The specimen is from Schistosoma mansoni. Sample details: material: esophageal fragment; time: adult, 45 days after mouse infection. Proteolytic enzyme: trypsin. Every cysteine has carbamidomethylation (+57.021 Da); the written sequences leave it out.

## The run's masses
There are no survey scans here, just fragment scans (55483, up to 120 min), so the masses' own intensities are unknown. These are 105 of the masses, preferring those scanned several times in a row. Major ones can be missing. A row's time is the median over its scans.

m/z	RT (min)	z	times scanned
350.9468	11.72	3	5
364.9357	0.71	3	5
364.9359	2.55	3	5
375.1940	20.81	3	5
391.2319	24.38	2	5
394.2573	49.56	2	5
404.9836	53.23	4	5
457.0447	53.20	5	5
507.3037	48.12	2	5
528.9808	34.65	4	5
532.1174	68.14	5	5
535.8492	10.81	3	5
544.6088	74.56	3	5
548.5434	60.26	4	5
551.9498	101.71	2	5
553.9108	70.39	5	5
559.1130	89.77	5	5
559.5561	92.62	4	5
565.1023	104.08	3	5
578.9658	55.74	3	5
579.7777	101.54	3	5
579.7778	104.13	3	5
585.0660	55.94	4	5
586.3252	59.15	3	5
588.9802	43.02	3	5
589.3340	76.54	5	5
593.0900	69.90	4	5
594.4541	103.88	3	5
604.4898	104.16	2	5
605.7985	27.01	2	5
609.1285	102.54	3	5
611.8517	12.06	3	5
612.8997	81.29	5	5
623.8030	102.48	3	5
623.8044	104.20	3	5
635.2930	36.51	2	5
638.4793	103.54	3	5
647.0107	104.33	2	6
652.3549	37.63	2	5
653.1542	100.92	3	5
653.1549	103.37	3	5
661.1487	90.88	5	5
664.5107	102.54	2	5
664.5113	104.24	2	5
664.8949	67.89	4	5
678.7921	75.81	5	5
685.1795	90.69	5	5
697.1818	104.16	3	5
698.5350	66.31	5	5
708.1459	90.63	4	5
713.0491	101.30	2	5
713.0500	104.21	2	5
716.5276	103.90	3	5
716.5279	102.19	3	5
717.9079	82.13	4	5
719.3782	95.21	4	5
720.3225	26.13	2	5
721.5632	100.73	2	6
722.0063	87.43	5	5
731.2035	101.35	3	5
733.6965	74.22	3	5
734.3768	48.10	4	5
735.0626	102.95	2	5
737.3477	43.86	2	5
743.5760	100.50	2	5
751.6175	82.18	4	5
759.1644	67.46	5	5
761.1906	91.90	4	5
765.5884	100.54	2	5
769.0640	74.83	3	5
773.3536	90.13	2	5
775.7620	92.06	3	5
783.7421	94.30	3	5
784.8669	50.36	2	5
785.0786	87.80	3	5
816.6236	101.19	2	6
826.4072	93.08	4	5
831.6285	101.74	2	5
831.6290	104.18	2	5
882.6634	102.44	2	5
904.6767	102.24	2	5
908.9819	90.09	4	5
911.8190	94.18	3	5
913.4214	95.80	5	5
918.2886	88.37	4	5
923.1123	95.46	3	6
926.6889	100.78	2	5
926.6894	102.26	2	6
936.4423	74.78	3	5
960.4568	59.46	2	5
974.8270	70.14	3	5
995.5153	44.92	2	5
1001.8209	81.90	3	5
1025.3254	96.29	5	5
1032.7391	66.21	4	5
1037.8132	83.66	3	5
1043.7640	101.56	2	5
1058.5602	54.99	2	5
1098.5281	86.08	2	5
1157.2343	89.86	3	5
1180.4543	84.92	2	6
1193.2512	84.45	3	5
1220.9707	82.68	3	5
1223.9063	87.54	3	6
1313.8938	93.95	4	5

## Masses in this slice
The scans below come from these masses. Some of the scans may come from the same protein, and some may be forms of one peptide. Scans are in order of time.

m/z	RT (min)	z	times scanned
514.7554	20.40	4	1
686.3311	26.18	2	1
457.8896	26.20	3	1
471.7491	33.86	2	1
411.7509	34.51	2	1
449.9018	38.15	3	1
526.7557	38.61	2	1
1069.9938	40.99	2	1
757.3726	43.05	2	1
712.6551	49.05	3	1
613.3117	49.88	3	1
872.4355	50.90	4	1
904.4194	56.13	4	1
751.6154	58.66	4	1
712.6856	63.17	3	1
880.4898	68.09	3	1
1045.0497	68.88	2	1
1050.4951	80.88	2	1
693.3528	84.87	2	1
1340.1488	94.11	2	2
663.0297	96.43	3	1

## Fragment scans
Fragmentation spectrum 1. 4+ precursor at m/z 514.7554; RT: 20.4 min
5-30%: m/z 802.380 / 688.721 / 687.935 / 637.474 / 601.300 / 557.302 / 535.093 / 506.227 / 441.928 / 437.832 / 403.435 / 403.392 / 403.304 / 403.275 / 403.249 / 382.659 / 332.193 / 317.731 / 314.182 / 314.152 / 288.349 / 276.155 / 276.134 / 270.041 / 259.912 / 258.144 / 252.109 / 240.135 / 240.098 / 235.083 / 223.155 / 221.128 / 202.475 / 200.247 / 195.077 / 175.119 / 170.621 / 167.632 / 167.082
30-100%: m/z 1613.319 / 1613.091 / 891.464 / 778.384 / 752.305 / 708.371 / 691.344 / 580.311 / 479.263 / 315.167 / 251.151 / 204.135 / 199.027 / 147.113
Peak labels:
mz,ion
147.11,y1+
204.14,y2+
332.19,y3+
479.26,y4+
240.14,y4++
580.31,y5+
708.37,y6+
314.18,y3-H2O+
315.17,y3-NH3+
691.34,y6-NH3+
276.16,b5-NH3++
601.30,b12-H2O++
506.23,int EQTF
Top hit: SRRPATSSSSTTEQTFQGK
Confidence in the match: 90%

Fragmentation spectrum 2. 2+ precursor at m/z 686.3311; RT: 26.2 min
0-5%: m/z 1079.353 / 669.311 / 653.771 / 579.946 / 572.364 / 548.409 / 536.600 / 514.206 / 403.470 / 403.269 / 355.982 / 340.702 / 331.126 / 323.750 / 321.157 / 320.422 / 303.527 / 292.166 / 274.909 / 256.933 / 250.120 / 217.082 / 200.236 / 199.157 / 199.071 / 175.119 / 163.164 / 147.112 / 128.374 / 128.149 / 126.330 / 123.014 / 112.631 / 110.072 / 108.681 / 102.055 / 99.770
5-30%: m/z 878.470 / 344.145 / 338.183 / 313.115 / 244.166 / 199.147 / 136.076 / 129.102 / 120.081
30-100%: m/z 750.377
Peak labels:
mz,ion
175.12,y1+
338.18,y2+
750.38,y6+
878.47,y7+
217.08,b2+
331.13,b3+
321.16,y2-NH3+
199.07,b2-H2O+
313.12,b3-H2O+
102.06,a1+
292.17,int YK
136.08,imm(Y)
Top hit: ESNYKPSVEYR
Confidence in the match: 99%

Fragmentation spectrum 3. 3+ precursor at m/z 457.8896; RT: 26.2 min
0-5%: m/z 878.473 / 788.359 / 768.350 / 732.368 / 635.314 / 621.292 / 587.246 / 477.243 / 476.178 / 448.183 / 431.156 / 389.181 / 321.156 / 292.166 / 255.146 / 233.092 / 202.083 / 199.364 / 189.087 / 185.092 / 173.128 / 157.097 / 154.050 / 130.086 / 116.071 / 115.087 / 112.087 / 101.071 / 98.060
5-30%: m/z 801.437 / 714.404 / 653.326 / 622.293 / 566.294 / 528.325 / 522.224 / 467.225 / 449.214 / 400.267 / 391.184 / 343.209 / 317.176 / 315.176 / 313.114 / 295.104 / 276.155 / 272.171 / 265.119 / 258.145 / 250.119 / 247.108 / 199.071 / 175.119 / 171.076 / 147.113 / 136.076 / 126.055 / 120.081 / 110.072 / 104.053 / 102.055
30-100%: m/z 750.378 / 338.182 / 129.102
Same neutral mass as scan 2, at another charge and at about the same time. Recurring here: that scan's y1+, y2+, y6+ and y7+.
Peak labels:
mz,ion
175.12,y1+
338.18,y2+
467.23,y3+
566.29,y4+
653.33,y5+
750.38,y6+
878.47,y7+
321.16,y2-NH3+
449.21,y3-H2O+
635.31,y5-H2O+
732.37,y6-H2O+
199.07,b2-H2O+
313.11,b3-H2O+
476.18,b4-H2O+
788.36,b7-H2O+
102.06,a1+
189.09,a2+
157.10,int PS-CO
185.09,int PS
202.08,int SN
292.17,int YK
112.09,imm(R-NH3)
136.08,imm(Y)
Top hit: ESNYKPSVEYR
Confidence in the match: 99%
Looks chimeric with: LSWQKPR/2 at m/z 457.76, with y2+ 272.17, y3+ 400.27, y4+ 528.33, y5+ 714.40, y6+ 801.44

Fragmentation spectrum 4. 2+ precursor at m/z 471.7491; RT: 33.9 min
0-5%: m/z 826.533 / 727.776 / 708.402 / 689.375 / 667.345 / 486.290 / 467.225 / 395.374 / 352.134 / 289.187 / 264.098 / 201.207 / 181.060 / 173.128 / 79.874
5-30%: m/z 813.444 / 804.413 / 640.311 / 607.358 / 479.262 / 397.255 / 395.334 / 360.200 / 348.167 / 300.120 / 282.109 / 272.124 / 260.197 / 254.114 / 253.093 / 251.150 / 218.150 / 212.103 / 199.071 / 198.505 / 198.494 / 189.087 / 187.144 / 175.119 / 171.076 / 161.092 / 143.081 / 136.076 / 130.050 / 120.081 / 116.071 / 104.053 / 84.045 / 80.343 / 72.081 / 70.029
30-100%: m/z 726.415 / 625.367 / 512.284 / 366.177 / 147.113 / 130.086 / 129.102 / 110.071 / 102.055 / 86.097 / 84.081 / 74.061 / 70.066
Peak labels:
mz,ion
147.11,y1+
260.20,y2+
397.26,y3+
512.28,y4+
625.37,y5+
726.42,y6+
813.44,y7+
130.05,b1+
129.10,y1-H2O+
130.09,y1-NH3+
607.36,y5-H2O+
708.40,y6-H2O+
199.07,b2-H2O+
300.12,b3-H2O+
102.06,a1+
189.09,a2+
251.15,int HL
253.09,int DH
366.18,int LDH
467.23,int TLDH
479.26,int LDHL
74.06,imm(T)
84.08,imm(K-NH3)
86.10,imm(L/I)
110.07,imm(H)
Top hit: (+42.01)-SSTLDHLK
Confidence in the match: 99%

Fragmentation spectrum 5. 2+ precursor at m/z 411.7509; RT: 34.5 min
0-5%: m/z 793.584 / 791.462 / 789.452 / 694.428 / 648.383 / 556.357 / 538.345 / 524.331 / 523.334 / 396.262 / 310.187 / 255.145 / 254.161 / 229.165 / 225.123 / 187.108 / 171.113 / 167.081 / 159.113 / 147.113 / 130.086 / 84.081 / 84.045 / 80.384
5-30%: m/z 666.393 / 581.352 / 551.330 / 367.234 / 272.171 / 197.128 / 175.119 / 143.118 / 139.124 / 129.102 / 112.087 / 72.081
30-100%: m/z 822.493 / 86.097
Peak labels:
mz,ion
175.12,y1+
272.17,y2+
225.12,b2+
551.33,b5+
648.38,b6+
254.16,y2-H2O+
255.15,y2-NH3+
581.35,y5-NH3+
84.05,a1+
197.13,a2+
523.33,a5+
822.49,precursor+
86.10,imm(L/I)
112.09,imm(R-NH3)
Top hit: (-17.03)-QLRLGPR
Confidence in the match: 40%

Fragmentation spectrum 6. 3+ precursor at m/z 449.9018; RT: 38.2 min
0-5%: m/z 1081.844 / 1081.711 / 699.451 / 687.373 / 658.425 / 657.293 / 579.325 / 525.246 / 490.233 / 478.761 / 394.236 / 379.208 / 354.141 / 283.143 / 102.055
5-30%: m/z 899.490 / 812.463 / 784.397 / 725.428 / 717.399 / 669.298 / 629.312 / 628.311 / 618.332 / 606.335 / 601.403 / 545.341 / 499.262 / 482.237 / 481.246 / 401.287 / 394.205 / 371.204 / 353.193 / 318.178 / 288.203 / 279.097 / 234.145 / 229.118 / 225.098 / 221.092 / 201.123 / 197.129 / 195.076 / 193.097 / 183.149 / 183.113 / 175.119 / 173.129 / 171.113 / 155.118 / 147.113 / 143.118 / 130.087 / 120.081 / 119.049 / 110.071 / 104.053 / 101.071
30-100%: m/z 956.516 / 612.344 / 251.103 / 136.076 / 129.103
Peak labels:
mz,ion
147.11,y1+
234.15,y2+
371.20,y3+
499.26,y4+
612.34,y5+
725.43,y6+
812.46,y7+
899.49,y8+
956.52,y9+
478.76,y9++
229.12,b2+
129.10,y1-H2O+
130.09,y1-NH3+
353.19,y3-H2O+
482.24,y4-NH3+
201.12,a2+
193.10,int YG-CO
221.09,int YG
225.10,int HS
251.10,int DY-CO
279.10,int DY
379.21,int LQH
101.07,imm(Q)
110.07,imm(H)
136.08,imm(Y)
Top hit: IDYGSSLLQHSK
Confidence in the match: 99%
Looks chimeric with: TDHPFAPITVVSNNRK/4 at m/z 449.74, with b3+ 354.14, y5+ 618.33, b6+ 669.30, y6+ 717.40

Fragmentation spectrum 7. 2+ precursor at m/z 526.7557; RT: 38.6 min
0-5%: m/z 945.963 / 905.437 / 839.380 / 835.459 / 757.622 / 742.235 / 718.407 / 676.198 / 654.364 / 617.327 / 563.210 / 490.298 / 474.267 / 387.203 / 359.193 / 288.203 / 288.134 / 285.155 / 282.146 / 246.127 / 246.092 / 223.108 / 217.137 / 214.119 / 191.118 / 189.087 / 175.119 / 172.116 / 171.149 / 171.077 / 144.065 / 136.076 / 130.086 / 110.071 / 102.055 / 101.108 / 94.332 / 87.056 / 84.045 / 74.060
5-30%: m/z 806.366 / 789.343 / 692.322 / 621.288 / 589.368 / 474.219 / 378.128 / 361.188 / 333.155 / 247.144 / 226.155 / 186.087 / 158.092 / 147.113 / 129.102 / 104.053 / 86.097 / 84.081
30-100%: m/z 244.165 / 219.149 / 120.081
Peak labels:
mz,ion
147.11,y1+
244.17,y2+
359.19,y3+
474.22,y4+
621.29,y5+
692.32,y6+
806.37,y7+
905.44,y8+
247.14,b2+
361.19,b3+
129.10,y1-H2O+
130.09,y1-NH3+
226.16,y2-H2O+
789.34,y7-NH3+
219.15,a2+
158.09,int NA-CO
186.09,int NA
214.12,int VN
285.16,int VNA
333.16,int NAF
378.13,int FDD
84.08,imm(K-NH3)
87.06,imm(N)
101.11,imm(K)
120.08,imm(F)
Top hit: FVNAFDDPK
Confidence in the match: 99%

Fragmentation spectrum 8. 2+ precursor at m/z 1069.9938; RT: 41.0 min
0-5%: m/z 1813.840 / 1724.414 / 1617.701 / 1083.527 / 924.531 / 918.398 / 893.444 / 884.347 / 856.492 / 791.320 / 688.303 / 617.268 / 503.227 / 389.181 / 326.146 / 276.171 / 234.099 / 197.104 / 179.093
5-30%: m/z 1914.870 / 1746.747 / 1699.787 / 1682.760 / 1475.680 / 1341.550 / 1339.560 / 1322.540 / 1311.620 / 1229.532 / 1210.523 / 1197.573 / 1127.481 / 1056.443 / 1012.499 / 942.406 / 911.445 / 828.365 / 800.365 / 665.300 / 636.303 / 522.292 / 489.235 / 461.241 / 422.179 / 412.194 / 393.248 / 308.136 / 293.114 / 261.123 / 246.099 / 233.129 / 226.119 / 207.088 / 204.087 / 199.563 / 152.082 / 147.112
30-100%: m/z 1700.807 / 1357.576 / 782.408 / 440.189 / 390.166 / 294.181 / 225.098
Peak labels:
mz,ion
147.11,y1+
294.18,y2+
393.25,y3+
522.29,y4+
782.41,y6+
911.45,y7+
1012.50,y8+
1083.53,y9+
1197.57,y10+
1311.62,y11+
1699.79,y14+
1813.84,y15+
1914.87,y16+
225.10,b2+
326.15,b3+
440.19,b4+
665.30,b6+
828.37,b7+
942.41,b8+
1056.44,b9+
1127.48,b10+
1357.58,b12+
1617.70,b14+
1746.75,b15+
276.17,y2-H2O+
893.44,y7-H2O+
1682.76,y14-NH3+
207.09,b2-H2O+
308.14,b3-H2O+
422.18,b4-H2O+
1210.52,b11-H2O+
1339.56,b12-H2O+
197.10,a2+
412.19,a4+
800.37,a7+
226.12,int PQ
233.13,int PY-CO
261.12,int PY
293.11,int YE
389.18,int PQY
390.17,int EPY
489.24,int PYEV
503.23,int NPQY
617.27,int PQYNN
636.30,int PYEVF
688.30,int PQYNNA
Top hit: HSTNPQYNNATEPYEVFK
Confidence in the match: 99%

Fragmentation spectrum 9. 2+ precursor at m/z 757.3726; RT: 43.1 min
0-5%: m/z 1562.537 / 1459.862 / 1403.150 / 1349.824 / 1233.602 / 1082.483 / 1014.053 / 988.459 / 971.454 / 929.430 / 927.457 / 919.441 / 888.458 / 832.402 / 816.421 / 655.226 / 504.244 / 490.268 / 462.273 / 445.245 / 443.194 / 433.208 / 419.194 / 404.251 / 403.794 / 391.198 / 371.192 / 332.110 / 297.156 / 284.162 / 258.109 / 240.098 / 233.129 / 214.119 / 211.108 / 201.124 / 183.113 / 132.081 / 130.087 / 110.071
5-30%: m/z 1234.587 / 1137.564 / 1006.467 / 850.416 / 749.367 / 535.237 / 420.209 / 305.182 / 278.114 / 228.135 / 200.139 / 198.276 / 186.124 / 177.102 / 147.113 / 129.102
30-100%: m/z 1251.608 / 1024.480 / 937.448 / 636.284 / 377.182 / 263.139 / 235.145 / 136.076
Peak labels:
mz,ion
147.11,y1+
305.18,y3+
420.21,y4+
535.24,y5+
636.28,y6+
749.37,y7+
850.42,y8+
937.45,y9+
1024.48,y10+
1137.56,y11+
1251.61,y12+
263.14,b2+
377.18,b3+
490.27,b4+
129.10,y1-H2O+
130.09,y1-NH3+
200.14,y2-H2O+
201.12,y2-NH3+
832.40,y8-H2O+
919.44,y9-H2O+
1006.47,y10-H2O+
1233.60,y12-H2O+
1234.59,y12-NH3+
235.15,a2+
462.27,a4+
228.14,int NL
278.11,int YN
332.11,int TDD
391.20,int YNL
136.08,imm(Y)
Top hit: VYNLSSTITDDSAK
Confidence in the match: 99%

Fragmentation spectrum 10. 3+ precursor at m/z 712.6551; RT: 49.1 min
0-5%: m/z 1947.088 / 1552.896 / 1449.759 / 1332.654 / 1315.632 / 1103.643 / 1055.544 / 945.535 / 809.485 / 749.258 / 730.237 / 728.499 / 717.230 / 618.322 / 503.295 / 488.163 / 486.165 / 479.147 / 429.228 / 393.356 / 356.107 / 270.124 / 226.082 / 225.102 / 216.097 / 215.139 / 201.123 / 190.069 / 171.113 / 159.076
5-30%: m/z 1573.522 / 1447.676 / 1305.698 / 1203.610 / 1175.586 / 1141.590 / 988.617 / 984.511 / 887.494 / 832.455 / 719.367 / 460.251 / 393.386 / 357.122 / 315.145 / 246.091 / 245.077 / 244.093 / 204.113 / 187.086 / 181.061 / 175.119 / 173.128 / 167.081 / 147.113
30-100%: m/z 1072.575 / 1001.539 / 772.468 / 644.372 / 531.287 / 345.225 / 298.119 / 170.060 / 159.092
Peak labels:
mz,ion
175.12,y1+
345.23,y3+
460.25,y4+
531.29,y5+
644.37,y6+
772.47,y7+
887.49,y8+
1001.54,y9+
1072.58,y10+
1203.61,y11+
1332.65,y12+
1447.68,y13+
315.15,b2+
984.51,y9-NH3+
1055.54,y10-NH3+
1315.63,y12-NH3+
298.12,b2-NH3+
171.11,int GI
216.10,int NE-CO
226.08,int NE-H2O
244.09,int NE
245.08,int ED
246.09,int MN
488.16,int NEDE
159.09,imm(W)
Top hit: WQMNEDEMANDKLADGIR
Confidence in the match: 99%

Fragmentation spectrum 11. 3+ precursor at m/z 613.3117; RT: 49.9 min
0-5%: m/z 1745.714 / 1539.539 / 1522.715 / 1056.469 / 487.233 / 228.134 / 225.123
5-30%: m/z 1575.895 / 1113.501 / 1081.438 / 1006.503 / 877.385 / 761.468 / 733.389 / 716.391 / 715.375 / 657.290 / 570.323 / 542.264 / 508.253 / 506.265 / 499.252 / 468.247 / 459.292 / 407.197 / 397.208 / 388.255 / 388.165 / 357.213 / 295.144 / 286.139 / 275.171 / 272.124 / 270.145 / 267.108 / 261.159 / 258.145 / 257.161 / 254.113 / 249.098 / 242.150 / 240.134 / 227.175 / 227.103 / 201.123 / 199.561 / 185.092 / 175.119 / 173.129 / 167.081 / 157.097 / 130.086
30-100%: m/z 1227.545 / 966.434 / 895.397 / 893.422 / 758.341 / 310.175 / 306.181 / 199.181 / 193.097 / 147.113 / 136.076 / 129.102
Peak labels:
mz,ion
147.11,y1+
310.18,y2+
542.26,y4+
657.29,y5+
758.34,y6+
895.40,y7+
966.43,y8+
1113.50,y9+
1227.55,y10+
227.18,b2+
129.10,y1-H2O+
130.09,y1-NH3+
877.39,y7-H2O+
199.18,a2+
157.10,int PS-CO
167.08,int PS-H2O
173.13,int SI-CO
185.09,int PS
201.12,int SI
228.13,int IN
254.11,int PSS-H2O
272.12,int PSS
499.25,int PSSIN
136.08,imm(Y)
Top hit: LIPSSINFAHTDTMYK
Confidence in the match: 99%

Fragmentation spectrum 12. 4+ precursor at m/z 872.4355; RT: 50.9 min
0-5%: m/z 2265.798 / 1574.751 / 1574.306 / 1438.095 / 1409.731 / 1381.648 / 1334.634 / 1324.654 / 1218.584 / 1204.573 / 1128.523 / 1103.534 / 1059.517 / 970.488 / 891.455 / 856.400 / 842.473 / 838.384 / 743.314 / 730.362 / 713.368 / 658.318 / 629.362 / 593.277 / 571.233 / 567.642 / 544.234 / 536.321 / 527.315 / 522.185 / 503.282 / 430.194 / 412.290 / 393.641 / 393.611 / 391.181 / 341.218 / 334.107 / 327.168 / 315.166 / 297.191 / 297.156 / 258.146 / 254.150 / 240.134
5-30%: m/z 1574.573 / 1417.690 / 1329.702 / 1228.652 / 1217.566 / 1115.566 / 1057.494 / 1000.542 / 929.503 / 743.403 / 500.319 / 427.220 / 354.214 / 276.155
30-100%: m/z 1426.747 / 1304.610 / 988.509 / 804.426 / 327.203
Peak labels:
mz,ion
500.32,y4+
629.36,y5+
743.40,y6+
842.47,y7+
929.50,y8+
1000.54,y9+
1115.57,y10+
1228.65,y11+
1329.70,y12+
1426.75,y13+
315.17,b4+
856.40,b10+
1409.73,y13-NH3+
297.16,b4-H2O+
571.23,b7-H2O+
838.38,b10-H2O+
240.13,int ASV-H2O
254.15,int GPV
258.15,int ASV
297.19,int APK
334.11,int SMD
354.21,int PQK
427.22,int PTLD
430.19,int SVNE
536.32,int PKPNV
Top hit: LGGSGCGPVAPKPNVTSSMDFPTLDASVNEPQKK via the M+1 peak
Confidence in the match: 85%

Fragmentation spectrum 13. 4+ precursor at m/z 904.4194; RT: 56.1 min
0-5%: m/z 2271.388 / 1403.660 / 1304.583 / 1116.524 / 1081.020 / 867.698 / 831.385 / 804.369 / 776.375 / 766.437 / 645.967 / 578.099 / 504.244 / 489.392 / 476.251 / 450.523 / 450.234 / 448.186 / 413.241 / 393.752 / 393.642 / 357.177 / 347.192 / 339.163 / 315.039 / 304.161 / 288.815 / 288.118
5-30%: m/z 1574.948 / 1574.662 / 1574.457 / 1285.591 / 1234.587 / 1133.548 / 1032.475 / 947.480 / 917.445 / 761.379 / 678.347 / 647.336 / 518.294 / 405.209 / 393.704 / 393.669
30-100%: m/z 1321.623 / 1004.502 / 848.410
Peak labels:
mz,ion
304.16,y2+
405.21,y3+
518.29,y4+
647.34,y5+
761.38,y6+
848.41,y7+
947.48,y8+
1004.50,y9+
1133.55,y10+
1234.59,y11+
1321.62,y12+
357.18,b3+
504.24,b4+
804.37,b6+
917.45,b7+
1032.48,b8+
1403.66,b11+
831.39,y7-NH3+
1116.52,y10-NH3+
339.16,b3-H2O+
476.25,a4+
776.38,a6+
288.12,int TEG
448.19,int SSCL
Top hit: LENFYHLDKENDSSSCLQISTEGVSNELTER
Confidence in the match: 99%

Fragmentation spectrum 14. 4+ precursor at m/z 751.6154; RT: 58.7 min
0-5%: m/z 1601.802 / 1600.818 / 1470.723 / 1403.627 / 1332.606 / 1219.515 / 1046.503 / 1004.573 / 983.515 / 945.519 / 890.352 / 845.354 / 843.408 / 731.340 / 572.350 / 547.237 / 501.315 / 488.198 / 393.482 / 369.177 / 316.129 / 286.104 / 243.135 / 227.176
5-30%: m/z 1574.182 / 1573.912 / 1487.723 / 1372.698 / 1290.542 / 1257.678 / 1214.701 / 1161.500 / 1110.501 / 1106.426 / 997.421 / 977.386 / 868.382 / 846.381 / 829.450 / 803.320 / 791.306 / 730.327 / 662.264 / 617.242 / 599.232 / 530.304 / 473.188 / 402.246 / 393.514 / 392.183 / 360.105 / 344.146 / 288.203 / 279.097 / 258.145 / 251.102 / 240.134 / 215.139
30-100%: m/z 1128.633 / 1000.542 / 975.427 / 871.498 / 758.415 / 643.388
Peak labels:
mz,ion
288.20,y2+
402.25,y3+
530.30,y4+
643.39,y5+
758.42,y6+
871.50,y7+
1000.54,y8+
1128.63,y9+
1257.68,y10+
1372.70,y11+
1487.72,y12+
1600.82,y13+
846.38,b8+
975.43,b9+
1161.50,b10+
1290.54,b11+
1403.63,b12+
983.52,y8-NH3+
1470.72,y12-NH3+
215.14,int EI-CO
227.18,int II
240.13,int EK-H2O
243.14,int EI
258.15,int EK
316.13,int EW
344.15,int IDD
360.11,int DDE
473.19,int IDDE
488.20,int EKDD
Top hit: AISSEKDDEWEIIDDEKEIDLQNIR
Confidence in the match: 99%

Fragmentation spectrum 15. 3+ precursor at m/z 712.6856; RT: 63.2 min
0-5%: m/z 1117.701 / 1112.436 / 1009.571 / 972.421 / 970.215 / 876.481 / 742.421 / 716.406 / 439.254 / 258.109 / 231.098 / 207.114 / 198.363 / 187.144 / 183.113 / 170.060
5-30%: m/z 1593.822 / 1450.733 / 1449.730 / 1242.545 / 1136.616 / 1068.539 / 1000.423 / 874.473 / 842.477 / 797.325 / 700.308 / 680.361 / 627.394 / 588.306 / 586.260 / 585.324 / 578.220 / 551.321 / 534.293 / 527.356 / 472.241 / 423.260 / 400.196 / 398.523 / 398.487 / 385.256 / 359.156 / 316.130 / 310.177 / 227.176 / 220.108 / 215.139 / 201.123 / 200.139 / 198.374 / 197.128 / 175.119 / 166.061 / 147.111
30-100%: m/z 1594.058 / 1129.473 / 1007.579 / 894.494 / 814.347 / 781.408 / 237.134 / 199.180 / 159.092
Peak labels:
mz,ion
147.11,y1+
310.18,y2+
423.26,y3+
551.32,y4+
680.36,y5+
781.41,y6+
894.49,y7+
1007.58,y8+
1136.62,y9+
237.13,b2+
400.20,b3+
586.26,b5+
700.31,b6+
814.35,b7+
1000.42,b8+
1129.47,b9+
1242.55,b10+
534.29,y4-NH3+
876.48,y7-H2O+
797.33,b7-NH3+
1112.44,b9-NH3+
187.14,int LT-CO
197.13,int LT-H2O
199.18,int LL-CO
215.14,int LT
227.18,int LL
231.10,int TE
258.11,int EQ
316.13,int WE
359.16,int TEQ
472.24,int LTEQ
159.09,imm(W)
Top hit: VHYADNNWELLTEQLYK
Confidence in the match: 99%

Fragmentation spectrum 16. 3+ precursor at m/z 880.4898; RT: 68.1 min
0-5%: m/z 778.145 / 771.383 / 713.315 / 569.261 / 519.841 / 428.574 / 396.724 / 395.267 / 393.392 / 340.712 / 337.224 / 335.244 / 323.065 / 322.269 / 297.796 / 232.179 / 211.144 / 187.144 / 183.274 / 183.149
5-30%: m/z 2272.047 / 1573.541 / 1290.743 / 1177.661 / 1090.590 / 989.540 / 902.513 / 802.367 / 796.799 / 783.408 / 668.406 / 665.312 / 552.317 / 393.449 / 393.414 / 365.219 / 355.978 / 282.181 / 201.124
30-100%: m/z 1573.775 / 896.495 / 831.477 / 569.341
Peak labels:
mz,ion
569.34,y5+
668.41,y6+
831.48,y7+
902.51,y8+
989.54,y9+
1090.59,y10+
783.41,b8+
896.50,b9+
1177.66,b12+
1290.74,b13+
552.32,y5-NH3+
183.15,int LP-CO
201.12,int IS
211.14,int LP
282.18,int ALP
395.27,int ALPI
Top hit: RANPVSSALPIAISTATSAYVPPSLR
Confidence in the match: 90%

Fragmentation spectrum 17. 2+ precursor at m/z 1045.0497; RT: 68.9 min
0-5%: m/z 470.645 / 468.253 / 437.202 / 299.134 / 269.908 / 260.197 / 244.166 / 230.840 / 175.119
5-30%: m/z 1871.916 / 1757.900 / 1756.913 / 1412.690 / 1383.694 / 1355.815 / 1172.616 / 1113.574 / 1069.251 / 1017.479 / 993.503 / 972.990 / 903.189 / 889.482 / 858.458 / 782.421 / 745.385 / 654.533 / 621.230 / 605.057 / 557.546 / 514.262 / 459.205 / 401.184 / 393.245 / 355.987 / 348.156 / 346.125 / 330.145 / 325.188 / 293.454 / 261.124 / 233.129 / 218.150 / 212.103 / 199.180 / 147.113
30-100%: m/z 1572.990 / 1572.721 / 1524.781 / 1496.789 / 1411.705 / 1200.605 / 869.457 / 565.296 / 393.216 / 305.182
Peak labels:
mz,ion
147.11,y1+
218.15,y2+
305.18,y3+
468.25,y4+
565.30,y5+
889.48,y8+
459.21,b3+
782.42,b6+
869.46,b7+
1113.57,b9+
1200.61,b10+
1411.71,b12+
1524.78,b13+
1871.92,b16+
1172.62,a10+
1496.79,a13+
212.10,int PN
233.13,int PY-CO
261.12,int PY
299.13,int SPN
325.19,int PNL
330.15,int PYS-H2O
348.16,int PYS
Top hit: (+42.01)-MERPLLSPFSPNLPYSAK
Confidence in the match: 90%

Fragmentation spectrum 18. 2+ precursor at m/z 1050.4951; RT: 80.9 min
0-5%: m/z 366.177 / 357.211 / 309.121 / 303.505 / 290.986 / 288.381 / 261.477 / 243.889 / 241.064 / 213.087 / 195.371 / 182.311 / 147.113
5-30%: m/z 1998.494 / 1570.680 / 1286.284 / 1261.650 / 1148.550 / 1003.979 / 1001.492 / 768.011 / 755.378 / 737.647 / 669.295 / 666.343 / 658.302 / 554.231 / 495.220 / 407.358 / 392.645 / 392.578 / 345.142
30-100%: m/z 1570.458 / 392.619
Peak labels:
mz,ion
147.11,y1+
666.34,y5+
1001.49,y8+
1148.55,y9+
1261.65,y10+
345.14,b3+
357.21,y3-H2O+
213.09,b2-H2O+
Top hit: (+42.01)-STNPGPNELFSTFYQEVK
Confidence in the match: 90%

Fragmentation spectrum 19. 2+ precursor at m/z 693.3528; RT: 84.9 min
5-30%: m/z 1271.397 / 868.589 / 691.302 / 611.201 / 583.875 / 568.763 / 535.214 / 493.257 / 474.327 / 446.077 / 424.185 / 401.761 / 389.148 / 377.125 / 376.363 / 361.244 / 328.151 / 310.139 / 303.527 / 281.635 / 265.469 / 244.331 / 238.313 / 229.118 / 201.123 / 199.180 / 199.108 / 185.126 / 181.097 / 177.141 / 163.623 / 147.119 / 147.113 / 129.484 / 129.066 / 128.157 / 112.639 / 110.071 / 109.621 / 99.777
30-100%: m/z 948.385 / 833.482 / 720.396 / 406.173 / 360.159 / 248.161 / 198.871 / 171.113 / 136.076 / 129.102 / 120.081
Peak labels:
mz,ion
147.11,y1+
248.16,y2+
361.24,y3+
474.33,y4+
720.40,y6+
833.48,y7+
424.19,b4+
129.10,y1-H2O+
406.17,b4-H2O+
535.21,b5-H2O+
310.14,int PTE-H2O
328.15,int PTE
360.16,int LMD
Top hit: (-17.03)-QNPTELMDLLTK
Confidence in the match: 99%

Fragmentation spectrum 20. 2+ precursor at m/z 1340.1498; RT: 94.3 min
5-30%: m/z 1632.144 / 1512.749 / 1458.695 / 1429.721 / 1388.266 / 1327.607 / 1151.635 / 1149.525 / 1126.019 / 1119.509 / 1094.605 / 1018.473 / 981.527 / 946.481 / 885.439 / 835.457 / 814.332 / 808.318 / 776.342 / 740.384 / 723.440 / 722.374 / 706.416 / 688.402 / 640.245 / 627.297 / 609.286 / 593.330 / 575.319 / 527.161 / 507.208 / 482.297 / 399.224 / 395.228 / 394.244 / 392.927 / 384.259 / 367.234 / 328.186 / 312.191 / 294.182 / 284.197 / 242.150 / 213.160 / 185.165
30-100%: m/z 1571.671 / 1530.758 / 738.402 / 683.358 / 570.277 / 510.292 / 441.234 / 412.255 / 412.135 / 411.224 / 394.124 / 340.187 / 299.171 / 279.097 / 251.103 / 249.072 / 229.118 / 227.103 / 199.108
Peak labels:
mz,ion
249.07,y2+
412.14,y3+
527.16,y4+
640.25,y5+
1149.53,y10+
242.15,b2+
299.17,b3+
412.26,b4+
723.44,b7+
981.53,b9+
1094.61,b10+
1151.64,b11+
1429.72,b13+
1530.76,b14+
394.12,y3-H2O+
394.24,b4-H2O+
395.23,b4-NH3+
593.33,b6-NH3+
706.42,b7-NH3+
835.46,b8-NH3+
1512.75,b14-H2O+
384.26,a4+
284.20,int LGL
294.18,int LPT-H2O
312.19,int LPT
328.19,int VID
340.19,int PEL
399.22,int AVID
411.22,int PELA
441.23,int PTLE
507.21,int IDYD
510.29,int PELAV
570.28,int PTLEE
683.36,int PTLEEL
Top hit: QLGLPTLEELGYDTPELAVIDYDD
Confidence in the match: 99%

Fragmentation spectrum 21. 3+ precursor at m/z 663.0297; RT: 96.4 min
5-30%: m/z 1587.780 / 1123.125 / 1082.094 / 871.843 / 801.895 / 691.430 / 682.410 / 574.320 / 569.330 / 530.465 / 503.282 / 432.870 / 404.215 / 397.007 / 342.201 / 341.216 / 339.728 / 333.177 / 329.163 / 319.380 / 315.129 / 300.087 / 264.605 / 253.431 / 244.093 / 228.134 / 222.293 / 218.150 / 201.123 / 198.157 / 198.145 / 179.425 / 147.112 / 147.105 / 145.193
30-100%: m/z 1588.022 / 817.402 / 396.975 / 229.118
Peak labels:
mz,ion
147.11,y1+
218.15,y2+
333.18,y3+
404.22,y4+
503.28,y5+
574.32,y6+
817.40,y8+
229.12,b2+
342.20,b3+
569.33,b5+
682.41,b6+
201.12,a2+
315.13,int NEA
341.22,int IIN
Top hit: VEIINLFELVNEAVADAK
Confidence in the match: 99%

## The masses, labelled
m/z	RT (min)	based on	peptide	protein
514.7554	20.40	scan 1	SRRPATSSSSTTEQTFQGK	Putative signal recognition particle 19 kD protein (G4VIQ2)
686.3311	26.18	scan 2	ESNYKPSVEYR	Rgpr-related (A0A3Q0KKE7)
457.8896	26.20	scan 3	ESNYKPSVEYR	Rgpr-related (A0A3Q0KKE7)
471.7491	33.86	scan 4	(+42.01)-SSTLDHLK	Transaldolase (G4LZK0)
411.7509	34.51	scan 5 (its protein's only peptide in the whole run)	(-17.03)-QLRLGPR (only a guess)	Major facilitator superfamily domain-containing protein 12 (A0A5K4F3E0), if the peptide is right (rests on one peptide)
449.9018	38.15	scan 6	IDYGSSLLQHSK	Rgpr-related (A0A3Q0KKE7)
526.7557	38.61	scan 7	FVNAFDDPK	Cytochrome c oxidase subunit 5A, mitochondrial (A0A3Q0KPQ7)
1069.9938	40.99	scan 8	HSTNPQYNNATEPYEVFK	Cytochrome c oxidase subunit 5A, mitochondrial (A0A3Q0KPQ7)
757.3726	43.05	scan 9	VYNLSSTITDDSAK	BAT2_N domain-containing protein (A0A3Q0KCD9)
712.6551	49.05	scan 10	WQMNEDEMANDKLADGIR	Transaldolase (G4LZK0)
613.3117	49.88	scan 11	LIPSSINFAHTDTMYK	Thioredoxin_16 domain-containing protein (A0A3Q0KFR7)
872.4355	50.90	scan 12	LGGSGCGPVAPKPNVTSSMDFPTLDASVNEPQKK via the M+1 peak	BAT2_N domain-containing protein (A0A3Q0KCD9)
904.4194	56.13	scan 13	LENFYHLDKENDSSSCLQISTEGVSNELTER	Thioredoxin_16 domain-containing protein (A0A3Q0KFR7)
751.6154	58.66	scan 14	AISSEKDDEWEIIDDEKEIDLQNIR	BAT2_N domain-containing protein (A0A3Q0KCD9)
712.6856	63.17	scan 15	VHYADNNWELLTEQLYK	Aminopeptidase (A0A5K4FAH9)
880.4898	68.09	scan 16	RANPVSSALPIAISTATSAYVPPSLR	BAT2_N domain-containing protein (A0A3Q0KCD9)
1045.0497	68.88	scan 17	(+42.01)-MERPLLSPFSPNLPYSAK	Putative signal recognition particle 19 kD protein (G4VIQ2)
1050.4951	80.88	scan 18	(+42.01)-STNPGPNELFSTFYQEVK	DNAj homolog subfamily C member, putative (G4M0T7)
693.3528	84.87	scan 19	(-17.03)-QNPTELMDLLTK	BAT2_N domain-containing protein (A0A3Q0KCD9)
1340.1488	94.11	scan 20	QLGLPTLEELGYDTPELAVIDYDD	Cytochrome c oxidase subunit 5A, mitochondrial (A0A3Q0KPQ7)
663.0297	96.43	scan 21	VEIINLFELVNEAVADAK	Rgpr-related (A0A3Q0KKE7)

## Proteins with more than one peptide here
- Scans 1 and 17: 2 peptides of Putative signal recognition particle 19 kD protein (G4VIQ2). These scans cover residues 1-18 and 123-141 of its 148 residues.
- Scans 2, 3, 6 and 21: 3 peptides of Rgpr-related (A0A3Q0KKE7). These scans cover residues 299-316, 523-534 and 1002-1012 of its 1517 residues.
- Scans 4 and 10: 2 peptides of Transaldolase (G4LZK0). These scans cover residues 2-9 and 290-307 of its 331 residues.
- Scans 7, 8 and 20: 3 peptides of Cytochrome c oxidase subunit 5A, mitochondrial (A0A3Q0KPQ7). These scans cover residues 28-45, 48-56 and 128-151 of its 151 residues.
- Scans 9, 12, 14, 16 and 19: 5 peptides of BAT2_N domain-containing protein (A0A3Q0KCD9). These scans cover residues 19-30, 49-87, 140-173 and 195-220 of its 343 residues.
- Scans 11 and 13: 2 peptides of Thioredoxin_16 domain-containing protein (A0A3Q0KFR7). These scans cover residues 7-53 of its 391 residues.